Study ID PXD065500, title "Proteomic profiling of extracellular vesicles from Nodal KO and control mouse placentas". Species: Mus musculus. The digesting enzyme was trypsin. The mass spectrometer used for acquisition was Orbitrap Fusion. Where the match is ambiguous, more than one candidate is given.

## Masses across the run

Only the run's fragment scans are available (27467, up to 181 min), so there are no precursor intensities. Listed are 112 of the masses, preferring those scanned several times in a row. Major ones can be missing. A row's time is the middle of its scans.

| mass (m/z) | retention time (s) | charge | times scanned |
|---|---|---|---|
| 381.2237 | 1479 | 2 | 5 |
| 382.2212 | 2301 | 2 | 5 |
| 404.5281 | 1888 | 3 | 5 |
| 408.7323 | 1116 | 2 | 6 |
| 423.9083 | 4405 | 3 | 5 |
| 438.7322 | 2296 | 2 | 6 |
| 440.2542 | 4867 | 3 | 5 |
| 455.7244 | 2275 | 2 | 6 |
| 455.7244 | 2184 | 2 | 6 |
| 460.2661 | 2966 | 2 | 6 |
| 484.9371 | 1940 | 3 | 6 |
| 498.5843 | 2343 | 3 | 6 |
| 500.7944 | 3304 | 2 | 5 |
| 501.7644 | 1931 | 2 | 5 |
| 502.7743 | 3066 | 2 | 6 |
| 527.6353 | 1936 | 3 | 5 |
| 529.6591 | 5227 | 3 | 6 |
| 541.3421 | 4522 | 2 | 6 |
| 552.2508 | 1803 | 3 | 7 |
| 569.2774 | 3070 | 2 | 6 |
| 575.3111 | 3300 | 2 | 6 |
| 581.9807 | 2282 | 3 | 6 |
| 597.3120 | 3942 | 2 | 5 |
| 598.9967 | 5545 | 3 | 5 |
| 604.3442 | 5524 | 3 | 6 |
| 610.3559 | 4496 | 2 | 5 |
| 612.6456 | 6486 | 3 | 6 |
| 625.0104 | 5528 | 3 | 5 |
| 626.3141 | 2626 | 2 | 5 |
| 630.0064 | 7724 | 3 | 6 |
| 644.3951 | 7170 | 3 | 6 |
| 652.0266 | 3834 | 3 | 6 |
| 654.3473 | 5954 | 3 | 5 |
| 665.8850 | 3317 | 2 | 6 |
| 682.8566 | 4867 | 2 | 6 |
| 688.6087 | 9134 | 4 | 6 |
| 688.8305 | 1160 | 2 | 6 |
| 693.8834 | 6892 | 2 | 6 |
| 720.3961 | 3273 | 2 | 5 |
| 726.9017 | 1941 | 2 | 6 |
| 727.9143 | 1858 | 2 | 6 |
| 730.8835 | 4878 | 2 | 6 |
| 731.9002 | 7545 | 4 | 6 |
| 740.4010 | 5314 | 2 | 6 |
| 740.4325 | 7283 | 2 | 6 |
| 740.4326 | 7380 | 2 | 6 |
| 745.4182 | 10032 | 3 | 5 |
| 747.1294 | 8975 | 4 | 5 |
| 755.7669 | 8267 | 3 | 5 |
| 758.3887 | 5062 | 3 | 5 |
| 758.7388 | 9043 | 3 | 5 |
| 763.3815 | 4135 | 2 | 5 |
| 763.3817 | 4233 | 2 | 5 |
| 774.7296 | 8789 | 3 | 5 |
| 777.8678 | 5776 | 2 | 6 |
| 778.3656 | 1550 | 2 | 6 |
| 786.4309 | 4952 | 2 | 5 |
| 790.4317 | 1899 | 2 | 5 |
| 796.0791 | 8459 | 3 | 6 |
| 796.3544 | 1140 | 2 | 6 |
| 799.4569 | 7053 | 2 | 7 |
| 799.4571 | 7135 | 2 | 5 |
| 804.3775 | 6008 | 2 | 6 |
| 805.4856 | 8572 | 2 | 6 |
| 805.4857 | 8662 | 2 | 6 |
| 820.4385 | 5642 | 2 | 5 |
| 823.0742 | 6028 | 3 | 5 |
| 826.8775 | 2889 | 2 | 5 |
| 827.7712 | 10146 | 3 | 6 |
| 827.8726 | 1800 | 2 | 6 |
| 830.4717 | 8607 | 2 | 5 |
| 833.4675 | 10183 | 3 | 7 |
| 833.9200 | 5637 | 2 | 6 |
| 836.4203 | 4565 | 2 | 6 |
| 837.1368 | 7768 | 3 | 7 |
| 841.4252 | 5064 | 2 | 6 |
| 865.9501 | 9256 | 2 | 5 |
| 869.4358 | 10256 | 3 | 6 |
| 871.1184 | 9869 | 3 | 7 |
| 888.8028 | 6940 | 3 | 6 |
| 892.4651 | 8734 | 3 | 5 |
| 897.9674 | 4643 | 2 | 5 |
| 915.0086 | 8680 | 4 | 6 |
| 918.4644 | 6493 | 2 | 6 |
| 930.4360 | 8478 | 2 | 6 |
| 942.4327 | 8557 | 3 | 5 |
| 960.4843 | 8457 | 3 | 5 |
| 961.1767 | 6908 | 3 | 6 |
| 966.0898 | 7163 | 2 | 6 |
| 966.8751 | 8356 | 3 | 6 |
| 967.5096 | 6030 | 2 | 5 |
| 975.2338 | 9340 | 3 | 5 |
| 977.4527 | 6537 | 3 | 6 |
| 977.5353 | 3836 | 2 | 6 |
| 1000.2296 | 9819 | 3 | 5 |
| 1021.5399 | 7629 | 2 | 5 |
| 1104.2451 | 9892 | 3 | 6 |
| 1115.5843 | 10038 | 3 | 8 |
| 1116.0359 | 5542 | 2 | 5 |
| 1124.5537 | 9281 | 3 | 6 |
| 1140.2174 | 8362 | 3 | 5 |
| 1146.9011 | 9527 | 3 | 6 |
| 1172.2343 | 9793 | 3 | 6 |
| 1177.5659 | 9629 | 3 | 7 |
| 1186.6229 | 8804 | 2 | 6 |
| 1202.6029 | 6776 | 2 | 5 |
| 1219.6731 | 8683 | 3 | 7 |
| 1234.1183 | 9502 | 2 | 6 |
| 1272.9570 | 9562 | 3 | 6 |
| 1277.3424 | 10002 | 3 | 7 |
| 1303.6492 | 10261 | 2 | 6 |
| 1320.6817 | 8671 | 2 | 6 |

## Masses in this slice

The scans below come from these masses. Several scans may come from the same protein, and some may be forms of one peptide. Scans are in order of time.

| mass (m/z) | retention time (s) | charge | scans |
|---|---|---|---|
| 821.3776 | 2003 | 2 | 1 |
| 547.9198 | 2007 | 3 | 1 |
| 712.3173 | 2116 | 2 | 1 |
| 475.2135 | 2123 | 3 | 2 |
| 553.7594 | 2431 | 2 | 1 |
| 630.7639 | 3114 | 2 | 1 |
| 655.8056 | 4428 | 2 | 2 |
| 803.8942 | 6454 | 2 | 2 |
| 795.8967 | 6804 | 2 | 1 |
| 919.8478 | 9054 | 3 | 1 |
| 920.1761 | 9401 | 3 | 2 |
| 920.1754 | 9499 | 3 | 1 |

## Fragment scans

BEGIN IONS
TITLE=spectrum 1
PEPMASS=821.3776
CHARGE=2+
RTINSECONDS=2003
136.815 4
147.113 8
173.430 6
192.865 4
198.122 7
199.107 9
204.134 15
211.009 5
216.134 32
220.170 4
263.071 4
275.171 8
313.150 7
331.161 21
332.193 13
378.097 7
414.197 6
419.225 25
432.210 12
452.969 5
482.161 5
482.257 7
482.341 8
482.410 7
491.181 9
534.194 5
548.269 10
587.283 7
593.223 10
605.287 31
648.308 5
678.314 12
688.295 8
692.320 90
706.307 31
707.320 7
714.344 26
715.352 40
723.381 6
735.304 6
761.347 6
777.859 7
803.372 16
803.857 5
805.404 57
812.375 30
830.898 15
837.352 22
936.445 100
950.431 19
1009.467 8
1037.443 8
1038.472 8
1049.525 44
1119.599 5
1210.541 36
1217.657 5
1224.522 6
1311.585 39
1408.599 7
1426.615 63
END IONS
Annotation:
| m/z | ion |
|---|---|
| 936.445 | y10 |
| 692.320 | y8 |
| 1426.615 | y14 |
| 805.404 | y9 |
| 1049.525 | y11 |
| 1311.585 | y13 |
| 1210.541 | y12 |
| 216.134 | b2 |
| 605.287 | y7 |
| 706.307 | b6 |
| 812.375 | prec-18^2 |
| 419.225 | y5 |
| 837.352 | b7 |
| 331.161 | b3 |
| 950.431 | b8 |
| 204.134 | y2 |
| 332.193 | y4 |
| 432.210 | b4 |
| 678.314 | a6 |
| 593.223 | b5 |
| 548.269 | y6 |
| 491.181 | DTC[+58.0055]I internal |
| 199.107 | b2-17 |
| 147.113 | y1 |
| 688.295 | b6-18 |
| 275.171 | y3 |
| 313.150 | b3-18 |
| 1408.599 | y14-18 |
| 777.859 | y15^2 |
| 198.122 | b2-18 |
| 707.320 | b6+i |
| 587.283 | y7-18 |
| 378.097 | DTC[+58.0055] internal |
| 414.197 | b4-18 |
| 263.071 | TC[+58.0055] internal |
Best hit: SKDTC[+58.0055]IMISGESGAGK
Confidence in the match: 90%
Protein: Unconventional myosin-Id (Myo1d, Q5SYD0)

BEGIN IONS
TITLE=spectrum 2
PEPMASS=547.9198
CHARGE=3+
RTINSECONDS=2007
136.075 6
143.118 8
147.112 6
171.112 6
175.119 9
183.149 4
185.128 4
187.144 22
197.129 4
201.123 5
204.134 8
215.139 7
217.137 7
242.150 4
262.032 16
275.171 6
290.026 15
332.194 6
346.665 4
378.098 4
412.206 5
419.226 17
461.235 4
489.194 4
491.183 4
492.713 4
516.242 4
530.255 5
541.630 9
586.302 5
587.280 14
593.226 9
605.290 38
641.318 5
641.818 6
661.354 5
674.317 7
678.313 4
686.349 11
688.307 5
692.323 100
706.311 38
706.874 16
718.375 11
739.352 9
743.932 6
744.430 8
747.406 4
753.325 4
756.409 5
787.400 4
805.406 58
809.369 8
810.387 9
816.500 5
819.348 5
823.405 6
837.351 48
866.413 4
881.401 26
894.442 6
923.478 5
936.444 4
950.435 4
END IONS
Same neutral mass as scan 1, in a different charge state and at about the same time. Recurring here: that scan's y2, y3, y4, y5, y7, y8, y9 and y10.
Annotation:
| m/z | ion |
|---|---|
| 692.323 | y8 |
| 805.406 | y9 |
| 837.351 | b7 |
| 605.290 | y7 |
| 706.311 | b6 |
| 419.226 | y5 |
| 587.280 | y7-18 |
| 593.226 | b5 |
| 204.134 | y2 |
| 674.317 | y8-18 |
| 332.194 | y4 |
| 147.112 | y1 |
| 275.171 | y3 |
| 201.123 | IS internal |
| 530.255 | y6-18 |
| 819.348 | b7-18 |
| 787.400 | y9-18 |
| 678.313 | a6 |
| 936.444 | y10 |
| 950.435 | b8 |
| 346.665 | y8^2 |
| 491.183 | DTC[+58.0055]I internal |
| 378.098 | DTC[+58.0055] internal |
Best hit: SKDTC[+58.0055]IMISGESGAGK
Confidence in the match: 90%
Protein: Unconventional myosin-Id (Myo1d, Q5SYD0)

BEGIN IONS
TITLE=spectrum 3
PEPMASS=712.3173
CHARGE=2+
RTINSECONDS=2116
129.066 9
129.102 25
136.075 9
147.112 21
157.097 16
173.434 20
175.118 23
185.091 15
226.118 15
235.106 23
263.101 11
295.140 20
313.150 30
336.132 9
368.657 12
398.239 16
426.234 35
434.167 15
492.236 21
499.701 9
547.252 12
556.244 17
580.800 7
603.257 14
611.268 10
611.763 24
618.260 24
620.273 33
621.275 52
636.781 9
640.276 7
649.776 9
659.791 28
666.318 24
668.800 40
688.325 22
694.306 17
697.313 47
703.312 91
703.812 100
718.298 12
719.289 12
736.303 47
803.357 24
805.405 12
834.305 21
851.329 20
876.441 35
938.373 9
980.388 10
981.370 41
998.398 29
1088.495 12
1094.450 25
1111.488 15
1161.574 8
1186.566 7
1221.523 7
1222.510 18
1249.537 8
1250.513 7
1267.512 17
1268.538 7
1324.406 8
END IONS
Annotation:
| m/z | ion |
|---|---|
| 703.812 | prec-18^2+i |
| 703.312 | prec-18^2 |
| 621.275 | y4 |
| 736.303 | y5 |
| 981.370 | y7-17 |
| 668.800 | y10^2 |
| 426.234 | b4 |
| 620.273 | y9^2 |
| 313.150 | b3 |
| 998.398 | y7 |
| 659.791 | y10-18^2 |
| 1094.450 | y8-17 |
| 803.357 | b7 |
| 611.763 | y9-17^2 |
| 235.106 | FD-28 internal |
| 175.118 | y1 |
| 688.325 | b6 |
| 492.236 | y3 |
| 834.305 | y6-17 |
| 295.140 | b3-18 |
| 851.329 | y6 |
| 1222.510 | y9-17 |
| 556.244 | y8^2 |
| 398.239 | a4 |
| 157.097 | a2 |
| 226.118 | PQ internal |
| 185.091 | b2 |
| 1111.488 | y8 |
| 603.257 | y4-18 |
| 368.657 | y5^2 |
| 718.298 | y5-18 |
| 1088.495 | b9 |
| 263.101 | FD internal |
| 980.388 | y7-18 |
| 611.268 | y9-18^2 |
| 336.132 | y2 |
| 499.701 | y7^2 |
| 1221.523 | y9-18 |
Best hit: SPQIFDDERC[+58.0055]R
Confidence in the match: 90%
Protein: Unconventional myosin-Id (Myo1d, Q5SYD0)

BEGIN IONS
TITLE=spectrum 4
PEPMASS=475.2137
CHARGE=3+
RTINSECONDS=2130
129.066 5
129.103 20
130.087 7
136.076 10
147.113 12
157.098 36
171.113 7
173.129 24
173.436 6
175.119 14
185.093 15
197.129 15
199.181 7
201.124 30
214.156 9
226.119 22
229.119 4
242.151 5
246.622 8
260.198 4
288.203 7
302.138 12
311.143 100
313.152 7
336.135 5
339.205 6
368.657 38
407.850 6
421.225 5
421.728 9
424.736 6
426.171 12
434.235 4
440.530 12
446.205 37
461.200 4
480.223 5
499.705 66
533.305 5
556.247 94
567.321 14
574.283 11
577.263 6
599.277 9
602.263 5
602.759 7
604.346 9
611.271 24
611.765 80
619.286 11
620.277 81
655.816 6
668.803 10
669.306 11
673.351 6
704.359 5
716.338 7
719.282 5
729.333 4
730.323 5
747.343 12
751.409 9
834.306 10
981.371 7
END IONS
The same neutral mass as scan 3, in a different charge state and at about the same time. The peaks in common include scan 3's b3, y1, y2, y5^2, y7^2, y8^2, y9^2 and y10^2.
Annotation:
| m/z | ion |
|---|---|
| 311.143 | y4^2 |
| 556.247 | y8^2 |
| 620.277 | y9^2 |
| 611.765 | y9-17^2 |
| 499.705 | y7^2 |
| 368.657 | y5^2 |
| 446.205 | y10^3 |
| 157.098 | a2 |
| 611.271 | y9-18^2 |
| 226.119 | PQ internal |
| 185.093 | b2 |
| 175.119 | y1 |
| 426.171 | y6^2 |
| 302.138 | y4-18^2 |
| 669.306 | y10^2+i |
| 668.803 | y10^2 |
| 834.306 | y6-17 |
| 214.156 | QI-28 internal |
| 246.622 | y3^2 |
| 981.371 | y7-17 |
| 313.152 | b3 |
| 339.205 | PQI internal |
| 242.151 | QI internal |
| 336.135 | y2 |
| 719.282 | y5-17 |
Best hit: SPQIFDDERC[+58.0055]R
Confidence in the match: 90%
Protein: Unconventional myosin-Id (Myo1d, Q5SYD0)

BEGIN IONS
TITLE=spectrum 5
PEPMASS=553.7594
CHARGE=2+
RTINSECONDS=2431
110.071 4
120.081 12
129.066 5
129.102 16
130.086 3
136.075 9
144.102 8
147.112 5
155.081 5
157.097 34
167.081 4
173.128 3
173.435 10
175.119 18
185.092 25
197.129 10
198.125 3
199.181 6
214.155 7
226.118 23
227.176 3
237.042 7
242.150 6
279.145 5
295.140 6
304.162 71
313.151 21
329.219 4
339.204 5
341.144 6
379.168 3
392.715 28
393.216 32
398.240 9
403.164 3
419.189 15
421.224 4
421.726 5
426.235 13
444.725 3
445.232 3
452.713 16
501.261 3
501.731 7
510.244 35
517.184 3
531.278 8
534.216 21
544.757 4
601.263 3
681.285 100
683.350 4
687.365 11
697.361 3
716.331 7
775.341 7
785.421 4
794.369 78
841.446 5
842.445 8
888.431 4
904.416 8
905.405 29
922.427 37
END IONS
Compared with scan 4, this peptide measures about 317.12 Da lighter. The peaks in common include scan 4's b2, b3 and y1. Moved by the same mass, divided by the ion's charge: that scan's y7^2 to 341.144 (y5^2 here), y10^2 to 510.244 (y8^2 here).
Annotation:
| m/z | ion |
|---|---|
| 681.285 | y5 |
| 794.369 | y6 |
| 304.162 | y2 |
| 922.427 | y7 |
| 510.244 | y8^2 |
| 157.097 | a2 |
| 905.405 | y7-17 |
| 185.092 | b2 |
| 226.118 | PQ internal |
| 534.216 | y4 |
| 313.151 | b3 |
| 175.119 | y1 |
| 452.713 | y7-18^2 |
| 419.189 | y3 |
| 426.235 | b4 |
| 120.081 | Imm-F |
| 398.240 | a4 |
| 904.416 | y7-18 |
| 501.731 | y8-17^2 |
| 214.155 | QI-28 internal |
| 716.331 | PQIFDD internal |
| 341.144 | y5^2 |
| 242.150 | QI internal |
| 295.140 | b3-18 |
| 339.204 | PQI internal |
| 167.081 | b2-18 |
| 544.757 | prec-18^2 |
| 198.125 | PQ-28 internal |
| 517.184 | y4-17 |
Best hit: SPQIFDDER
Confidence in the match: 99%
Protein: Unconventional myosin-Id (Myo1d, Q5SYD0)

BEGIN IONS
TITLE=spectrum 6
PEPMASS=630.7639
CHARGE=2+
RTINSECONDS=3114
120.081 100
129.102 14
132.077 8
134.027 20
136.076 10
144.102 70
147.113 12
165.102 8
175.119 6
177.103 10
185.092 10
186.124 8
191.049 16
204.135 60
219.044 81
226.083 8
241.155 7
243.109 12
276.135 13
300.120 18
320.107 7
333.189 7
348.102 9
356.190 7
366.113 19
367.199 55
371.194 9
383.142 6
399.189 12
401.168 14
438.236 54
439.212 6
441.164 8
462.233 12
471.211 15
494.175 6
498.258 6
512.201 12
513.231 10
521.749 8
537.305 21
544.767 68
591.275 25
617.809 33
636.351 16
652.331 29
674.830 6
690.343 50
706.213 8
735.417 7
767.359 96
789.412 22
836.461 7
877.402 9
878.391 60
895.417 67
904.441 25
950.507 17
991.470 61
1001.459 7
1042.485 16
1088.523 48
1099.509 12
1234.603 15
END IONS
Annotation:
| m/z | ion |
|---|---|
| 120.081 | Imm-F |
| 767.359 | y7 |
| 219.044 | b2 |
| 895.417 | y8 |
| 204.135 | y2 |
| 878.391 | y8-17 |
| 367.199 | y3 |
| 438.236 | y4 |
| 652.331 | y6 |
| 537.305 | y5 |
| 134.027 | a1 |
| 366.113 | b3 |
| 191.049 | a2 |
| 1042.485 | y9 |
| 401.168 | DDVA internal |
| 129.102 | y1-18 |
| 276.135 | FQ internal |
| 147.113 | y1 |
| 1099.509 | y10 |
| 136.076 | Imm-Y |
| 513.231 | y9-17^2 |
| 877.402 | y8-18 |
| 348.102 | b3-18 |
| 706.213 | b6-18 |
| 521.749 | y9^2 |
| 186.124 | y2-18 |
| 494.175 | b4 |
| 439.212 | y8-18^2 |
Best hit: C[+58.0055]GFQDDVAYGK
Confidence in the match: 90%
Protein: Unconventional myosin-Id (Myo1d, Q5SYD0)

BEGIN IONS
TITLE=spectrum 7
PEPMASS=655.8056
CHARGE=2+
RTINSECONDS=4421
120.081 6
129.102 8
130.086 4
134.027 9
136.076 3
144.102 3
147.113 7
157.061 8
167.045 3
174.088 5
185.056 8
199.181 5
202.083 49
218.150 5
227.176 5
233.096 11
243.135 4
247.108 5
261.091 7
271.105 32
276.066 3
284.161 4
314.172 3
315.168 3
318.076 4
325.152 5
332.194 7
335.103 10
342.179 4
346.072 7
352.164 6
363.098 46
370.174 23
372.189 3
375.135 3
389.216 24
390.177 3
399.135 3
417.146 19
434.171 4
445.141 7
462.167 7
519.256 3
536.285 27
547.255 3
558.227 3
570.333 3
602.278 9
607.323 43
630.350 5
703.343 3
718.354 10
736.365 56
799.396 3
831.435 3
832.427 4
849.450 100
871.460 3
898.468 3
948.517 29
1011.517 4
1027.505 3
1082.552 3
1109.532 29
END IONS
Annotation:
| m/z | ion |
|---|---|
| 849.450 | y8 |
| 736.365 | y7 |
| 202.083 | b2 |
| 363.098 | b3 |
| 607.323 | y6 |
| 948.517 | y9 |
| 1109.532 | y10 |
| 536.285 | y5 |
| 389.216 | y4 |
| 233.096 | C[+58.0055]V-28 internal |
| 718.354 | y7-18 |
| 335.103 | a3 |
| 129.102 | y1-18 |
| 185.056 | b2-17 |
| 445.141 | b4-17 |
| 147.113 | y1 |
| 261.091 | C[+58.0055]V internal |
| 332.194 | y3 |
| 346.072 | b3-17 |
| 462.167 | b4 |
| 120.081 | Imm-F |
| 218.150 | y2 |
| 174.088 | a2 |
| 130.086 | y1-17 |
| 434.171 | a4 |
| 243.135 | LE internal |
| 832.427 | y8-17 |
| 372.189 | y4-17 |
| 315.168 | y3-17 |
| 314.172 | LEA internal |
| 375.135 | NC[+58.0055]V internal |
| 519.256 | y5-17 |
| 831.435 | y8-18 |
| 390.177 | AFGN internal |
| 276.066 | NC[+58.0055] internal |
| 558.227 | b5-17 |
Best hit: SNC[+58.0055]VLEAFGNAK
Confidence in the match: 90%
Protein: Unconventional myosin-Id (Myo1d, Q5SYD0)

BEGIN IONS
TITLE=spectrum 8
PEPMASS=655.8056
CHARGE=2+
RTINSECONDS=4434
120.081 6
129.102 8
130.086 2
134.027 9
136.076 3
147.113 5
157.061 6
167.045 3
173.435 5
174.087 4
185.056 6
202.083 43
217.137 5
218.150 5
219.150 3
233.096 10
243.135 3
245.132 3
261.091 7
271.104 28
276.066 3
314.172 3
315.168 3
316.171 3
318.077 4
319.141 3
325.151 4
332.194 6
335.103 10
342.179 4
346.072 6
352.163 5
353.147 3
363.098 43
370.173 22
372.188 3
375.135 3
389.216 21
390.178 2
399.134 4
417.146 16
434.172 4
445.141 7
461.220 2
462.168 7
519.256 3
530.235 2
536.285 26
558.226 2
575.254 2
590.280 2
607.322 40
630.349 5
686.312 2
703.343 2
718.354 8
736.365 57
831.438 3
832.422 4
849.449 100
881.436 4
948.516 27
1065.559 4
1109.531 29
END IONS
The same precursor as scan 7 and at about the same time. Shared peaks include that scan's y3, y4, y5, y6, y7, y8, y9 and y10.
Annotation:
| m/z | ion |
|---|---|
| 849.449 | y8 |
| 736.365 | y7 |
| 363.098 | b3 |
| 202.083 | b2 |
| 607.322 | y6 |
| 1109.531 | y10 |
| 948.516 | y9 |
| 536.285 | y5 |
| 389.216 | y4 |
| 233.096 | C[+58.0055]V-28 internal |
| 335.103 | a3 |
| 129.102 | y1-18 |
| 718.354 | y7-18 |
| 462.168 | b4 |
| 445.141 | b4-17 |
| 261.091 | C[+58.0055]V internal |
| 185.056 | b2-17 |
| 332.194 | y3 |
| 346.072 | b3-17 |
| 120.081 | Imm-F |
| 218.150 | y2 |
| 147.113 | y1 |
| 174.087 | a2 |
| 832.422 | y8-17 |
| 434.172 | a4 |
| 243.135 | LE internal |
| 519.256 | y5-17 |
| 372.188 | y4-17 |
| 375.135 | NC[+58.0055]V internal |
| 315.168 | y3-17 |
| 276.066 | NC[+58.0055] internal |
| 319.141 | FGN internal |
| 314.172 | LEA internal |
| 831.438 | y8-18 |
| 575.254 | b5 |
| 558.226 | b5-17 |
| 390.178 | AFGN internal |
| 130.086 | y1-17 |
Best hit: SNC[+58.0055]VLEAFGNAK
Confidence in the match: 90%
Protein: Unconventional myosin-Id (Myo1d, Q5SYD0)

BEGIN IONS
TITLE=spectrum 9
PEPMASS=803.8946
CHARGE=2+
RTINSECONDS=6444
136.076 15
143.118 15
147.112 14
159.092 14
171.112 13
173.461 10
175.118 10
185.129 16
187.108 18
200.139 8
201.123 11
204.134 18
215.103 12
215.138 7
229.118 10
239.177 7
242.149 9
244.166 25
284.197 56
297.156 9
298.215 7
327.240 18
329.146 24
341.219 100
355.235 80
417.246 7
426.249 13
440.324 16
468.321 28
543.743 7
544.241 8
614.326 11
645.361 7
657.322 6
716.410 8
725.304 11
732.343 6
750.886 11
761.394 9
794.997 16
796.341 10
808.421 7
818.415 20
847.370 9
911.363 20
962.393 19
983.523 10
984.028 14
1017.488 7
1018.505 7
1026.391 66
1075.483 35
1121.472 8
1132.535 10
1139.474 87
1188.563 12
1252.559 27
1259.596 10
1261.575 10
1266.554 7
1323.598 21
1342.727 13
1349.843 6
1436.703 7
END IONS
Annotation:
| m/z | ion |
|---|---|
| 1139.474 | y10 |
| 355.235 | b4 |
| 1026.391 | y9 |
| 284.197 | b3 |
| 1075.483 | y10-64 |
| 468.321 | b5 |
| 1252.559 | y11 |
| 1323.598 | y12 |
| 911.363 | y8 |
| 962.393 | y9-64 |
| 187.108 | y2-17 |
| 327.240 | a4 |
| 204.134 | y2 |
| 185.129 | IA internal |
| 440.324 | a5 |
| 143.118 | a2 |
| 147.112 | y1 |
| 171.112 | b2 |
| 1188.563 | y11-64 |
| 201.123 | LD-28 internal |
| 725.304 | y6 |
| 796.341 | y7 |
| 1259.596 | y12-64 |
| 229.118 | LD internal |
| 847.370 | y8-64 |
| 1121.472 | y10-18 |
| 298.215 | IIA internal |
| 417.246 | y4 |
| 1436.703 | y13 |
| 732.343 | y7-64 |
Best hit: GIIAILDDAC[+58.0055]M[+15.9949]NVGK
Confidence in the match: 90%
Protein: Unconventional myosin-Id (Myo1d, Q5SYD0)

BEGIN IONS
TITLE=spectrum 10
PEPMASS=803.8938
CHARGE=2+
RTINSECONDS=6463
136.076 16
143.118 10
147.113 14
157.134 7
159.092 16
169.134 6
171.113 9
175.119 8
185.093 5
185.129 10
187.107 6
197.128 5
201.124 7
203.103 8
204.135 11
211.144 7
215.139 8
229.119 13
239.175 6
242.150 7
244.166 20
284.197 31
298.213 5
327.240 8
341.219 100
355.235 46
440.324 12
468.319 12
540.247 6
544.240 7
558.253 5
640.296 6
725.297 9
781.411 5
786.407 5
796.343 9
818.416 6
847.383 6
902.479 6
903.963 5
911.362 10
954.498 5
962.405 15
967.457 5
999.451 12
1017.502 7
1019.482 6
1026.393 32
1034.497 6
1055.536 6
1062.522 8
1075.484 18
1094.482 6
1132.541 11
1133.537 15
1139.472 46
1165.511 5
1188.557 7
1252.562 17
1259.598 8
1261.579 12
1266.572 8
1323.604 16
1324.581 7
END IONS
Same precursor as scan 9 and at about the same time. Shared peaks include that scan's y1, y2, y6, y8, y9, y10, y11 and y12.
Annotation:
| m/z | ion |
|---|---|
| 355.235 | b4 |
| 1139.472 | y10 |
| 1026.393 | y9 |
| 284.197 | b3 |
| 1075.484 | y10-64 |
| 1252.562 | y11 |
| 1323.604 | y12 |
| 147.113 | y1 |
| 468.319 | b5 |
| 440.324 | a5 |
| 204.135 | y2 |
| 911.362 | y8 |
| 143.118 | a2 |
| 725.297 | y6 |
| 171.113 | b2 |
| 327.240 | a4 |
| 1259.598 | y12-64 |
| 1188.557 | y11-64 |
| 187.107 | y2-17 |
| 298.213 | IIA internal |
Best hit: GIIAILDDAC[+58.0055]M[+15.9949]NVGK
Confidence in the match: 90%
Protein: Unconventional myosin-Id (Myo1d, Q5SYD0)

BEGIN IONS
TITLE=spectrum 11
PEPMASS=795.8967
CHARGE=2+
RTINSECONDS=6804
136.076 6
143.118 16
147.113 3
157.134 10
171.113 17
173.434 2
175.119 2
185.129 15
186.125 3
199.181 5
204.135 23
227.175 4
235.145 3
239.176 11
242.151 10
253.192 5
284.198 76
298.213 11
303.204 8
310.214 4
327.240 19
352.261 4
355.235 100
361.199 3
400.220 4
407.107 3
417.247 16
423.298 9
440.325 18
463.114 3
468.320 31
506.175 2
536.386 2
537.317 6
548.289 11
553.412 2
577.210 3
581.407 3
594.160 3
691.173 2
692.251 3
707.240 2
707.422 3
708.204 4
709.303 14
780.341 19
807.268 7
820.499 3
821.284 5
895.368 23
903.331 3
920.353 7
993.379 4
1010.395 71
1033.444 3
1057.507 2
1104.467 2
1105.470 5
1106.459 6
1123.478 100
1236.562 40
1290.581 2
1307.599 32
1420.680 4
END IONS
Against scan 10, the neutral mass is about 15.99 Da lighter. The peaks in common include that scan's b2, b3, b4, b5, y1 and y2. Shifted by that mass: that scan's y6 to 709.303, y8 to 895.368, y9 to 1010.395, y10 to 1123.478, y11 to 1236.562.
Annotation:
| m/z | ion |
|---|---|
| 1123.478 | y10 |
| 355.235 | b4 |
| 284.198 | b3 |
| 1010.395 | y9 |
| 1236.562 | y11 |
| 1307.599 | y12 |
| 468.320 | b5 |
| 895.368 | y8 |
| 204.135 | y2 |
| 780.341 | y7 |
| 327.240 | a4 |
| 440.325 | a5 |
| 171.113 | b2 |
| 417.247 | y4 |
| 143.118 | a2 |
| 185.129 | IA internal |
| 709.303 | y6 |
| 548.289 | y5 |
| 298.213 | IIA internal |
| 157.134 | IA-28 internal |
| 303.204 | y3 |
| 1106.459 | y10-17 |
| 199.181 | II-28 internal |
| 1105.470 | y10-18 |
| 1420.680 | y13 |
| 227.175 | II internal |
| 400.220 | y4-17 |
| 147.113 | y1 |
| 186.125 | y2-18 |
| 463.114 | DDAC[+58.0055] internal |
| 407.107 | C[+58.0055]MN internal |
| 581.407 | b6 |
| 553.412 | a6 |
| 506.175 | C[+58.0055]MNV internal |
| 1290.581 | y12-17 |
Best hit: GIIAILDDAC[+58.0055]MNVGK
Confidence in the match: 90%
Protein: Unconventional myosin-Id (Myo1d, Q5SYD0)

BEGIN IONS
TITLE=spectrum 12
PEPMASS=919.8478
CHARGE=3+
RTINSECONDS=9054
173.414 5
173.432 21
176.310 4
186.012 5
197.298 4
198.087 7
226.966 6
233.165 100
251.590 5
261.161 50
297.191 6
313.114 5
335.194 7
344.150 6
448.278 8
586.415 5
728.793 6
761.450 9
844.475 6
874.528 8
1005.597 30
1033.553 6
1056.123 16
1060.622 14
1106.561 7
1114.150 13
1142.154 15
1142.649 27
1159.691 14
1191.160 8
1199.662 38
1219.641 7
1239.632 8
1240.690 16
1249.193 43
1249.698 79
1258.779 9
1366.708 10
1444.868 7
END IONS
Annotation:
| m/z | ion |
|---|---|
| 233.165 | a2 |
| 1249.698 | y24^2+i |
| 261.161 | b2 |
| 1249.193 | y24^2 |
| 1199.662 | y23^2 |
| 1005.597 | y19^2 |
| 1142.649 | y22^2+i |
| 1056.123 | y20^2 |
| 1240.690 | y24-17^2 |
| 1142.154 | y22^2 |
| 1060.622 | y10 |
| 1159.691 | y11 |
| 1258.779 | y12 |
| 761.450 | y7 |
| 874.528 | y8 |
| 448.278 | y4 |
| 1191.160 | y23-17^2 |
| 335.194 | y3 |
Best hit: FIVDGDTPLIENGKVVSVIAELLSTK
Confidence in the match: 90%
Protein: Unconventional myosin-Id (Myo1d, Q5SYD0)

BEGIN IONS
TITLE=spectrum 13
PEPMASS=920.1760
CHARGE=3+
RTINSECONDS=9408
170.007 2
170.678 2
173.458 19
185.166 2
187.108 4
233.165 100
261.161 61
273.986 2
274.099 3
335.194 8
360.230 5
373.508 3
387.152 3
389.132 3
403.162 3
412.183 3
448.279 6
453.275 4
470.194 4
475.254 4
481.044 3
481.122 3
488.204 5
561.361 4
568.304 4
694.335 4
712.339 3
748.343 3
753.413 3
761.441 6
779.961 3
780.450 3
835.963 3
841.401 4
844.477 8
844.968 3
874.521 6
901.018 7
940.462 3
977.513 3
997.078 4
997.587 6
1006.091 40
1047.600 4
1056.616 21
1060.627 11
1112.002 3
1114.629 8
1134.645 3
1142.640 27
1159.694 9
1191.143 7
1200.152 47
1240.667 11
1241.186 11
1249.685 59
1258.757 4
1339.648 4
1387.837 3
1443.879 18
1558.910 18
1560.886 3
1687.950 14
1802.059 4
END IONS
Against scan 12, this peptide measures about 0.98 Da heavier. The peaks in common include that scan's b2, y3, y4, y7, y8, y10, y11 and y12. Moved by the same mass, divided by the ion's charge: scan 12's y19^2 to 1006.091, y20^2 to 1056.616, y22^2 to 1142.640, y23^2 to 1200.152, y24^2 to 1249.685.
Annotation:
| m/z | ion |
|---|---|
| 233.165 | a2 |
| 261.161 | b2 |
| 1249.685 | y24^2 |
| 1200.152 | y23^2 |
| 1006.091 | y19^2 |
| 1142.640 | y22^2 |
| 1056.616 | y20^2 |
| 1443.879 | y14 |
| 1558.910 | y15 |
| 1687.950 | y16 |
| 1241.186 | y24-17^2 |
| 1060.627 | y10 |
| 1240.667 | y24-18^2 |
| 1159.694 | y11 |
| 844.477 | y16^2 |
| 335.194 | y3 |
| 1191.143 | y23-18^2 |
| 901.018 | y17^2 |
| 761.441 | y7 |
| 997.587 | y19-17^2 |
| 874.521 | y8 |
| 448.279 | y4 |
| 360.230 | b3 |
| 561.361 | y5 |
| 1258.757 | y12 |
| 1047.600 | y20-18^2 |
| 568.304 | PLIEN(+0.98) internal |
| 997.078 | y19-18^2 |
| 475.254 | b4 |
| 187.108 | VS internal |
| 453.275 | PLIE internal |
| 779.961 | y15^2 |
| 389.132 | DGDT internal |
| 387.152 | VDGD internal |
| 780.450 | y15^2+i |
| 274.099 | GDT internal |
| 844.968 | y16^2+i |
| 835.963 | y16-17^2 |
| 748.343 | b7 |
Best hit: FIVDGDTPLIEN(+0.98)GKVVSVIAELLSTK
Confidence in the match: 99%
Protein: Unconventional myosin-Id (Myo1d, Q5SYD0)

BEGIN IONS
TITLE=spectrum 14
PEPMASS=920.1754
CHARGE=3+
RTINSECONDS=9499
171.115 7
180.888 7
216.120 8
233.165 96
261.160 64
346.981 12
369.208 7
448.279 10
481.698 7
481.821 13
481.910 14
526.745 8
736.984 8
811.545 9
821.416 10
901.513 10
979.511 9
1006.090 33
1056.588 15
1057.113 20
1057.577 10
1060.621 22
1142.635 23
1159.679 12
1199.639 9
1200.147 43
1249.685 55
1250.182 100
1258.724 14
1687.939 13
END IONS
Same precursor as scan 13, but 2 min later. The peaks in common include scan 13's y4, y10, y11, y16, y19^2, y22^2, y23^2 and y24^2.
Annotation:
| m/z | ion |
|---|---|
| 1250.182 | y24^2+i |
| 233.165 | a2 |
| 261.160 | b2 |
| 1249.685 | y24^2 |
| 1200.147 | y23^2 |
| 1006.090 | y19^2 |
| 1142.635 | y22^2 |
| 1060.621 | y10 |
| 1056.588 | y20^2 |
| 1687.939 | y16 |
| 1159.679 | y11 |
| 448.279 | y4 |
Best hit: FIVDGDTPLIEN(+0.98)GKVVSVIAELLSTK
Confidence in the match: 85%
Protein: Unconventional myosin-Id (Myo1d, Q5SYD0)

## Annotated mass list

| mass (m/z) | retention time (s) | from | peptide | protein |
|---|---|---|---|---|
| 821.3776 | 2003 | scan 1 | SKDTC[+58.0055]IMISGESGAGK | Myo1d |
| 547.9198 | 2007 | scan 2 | SKDTC[+58.0055]IMISGESGAGK | Myo1d |
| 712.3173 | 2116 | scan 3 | SPQIFDDERC[+58.0055]R | Myo1d |
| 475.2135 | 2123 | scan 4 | SPQIFDDERC[+58.0055]R | Myo1d |
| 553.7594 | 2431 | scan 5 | SPQIFDDER | Myo1d |
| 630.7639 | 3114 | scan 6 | C[+58.0055]GFQDDVAYGK | Myo1d |
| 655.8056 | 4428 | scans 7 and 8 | SNC[+58.0055]VLEAFGNAK | Myo1d |
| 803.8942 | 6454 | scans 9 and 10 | GIIAILDDAC[+58.0055]M[+15.9949]NVGK | Myo1d |
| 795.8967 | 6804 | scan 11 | GIIAILDDAC[+58.0055]MNVGK | Myo1d |
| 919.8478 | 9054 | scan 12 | FIVDGDTPLIENGKVVSVIAELLSTK | Myo1d |
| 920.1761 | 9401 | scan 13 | FIVDGDTPLIEN(+0.98)GKVVSVIAELLSTK | Myo1d |
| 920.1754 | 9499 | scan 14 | FIVDGDTPLIEN(+0.98)GKVVSVIAELLSTK | Myo1d |

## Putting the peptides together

- Scans 1, 2, 3, 4, 5, 6, 7, 8, 9, 10, 11, 12, 13 and 14: 7 peptides of Unconventional myosin-Id (Myo1d, Q5SYD0). These scans cover residues 93-108, 141-152, 282-307, 451-465, 597-607 and 666-676 of its 1006 residues.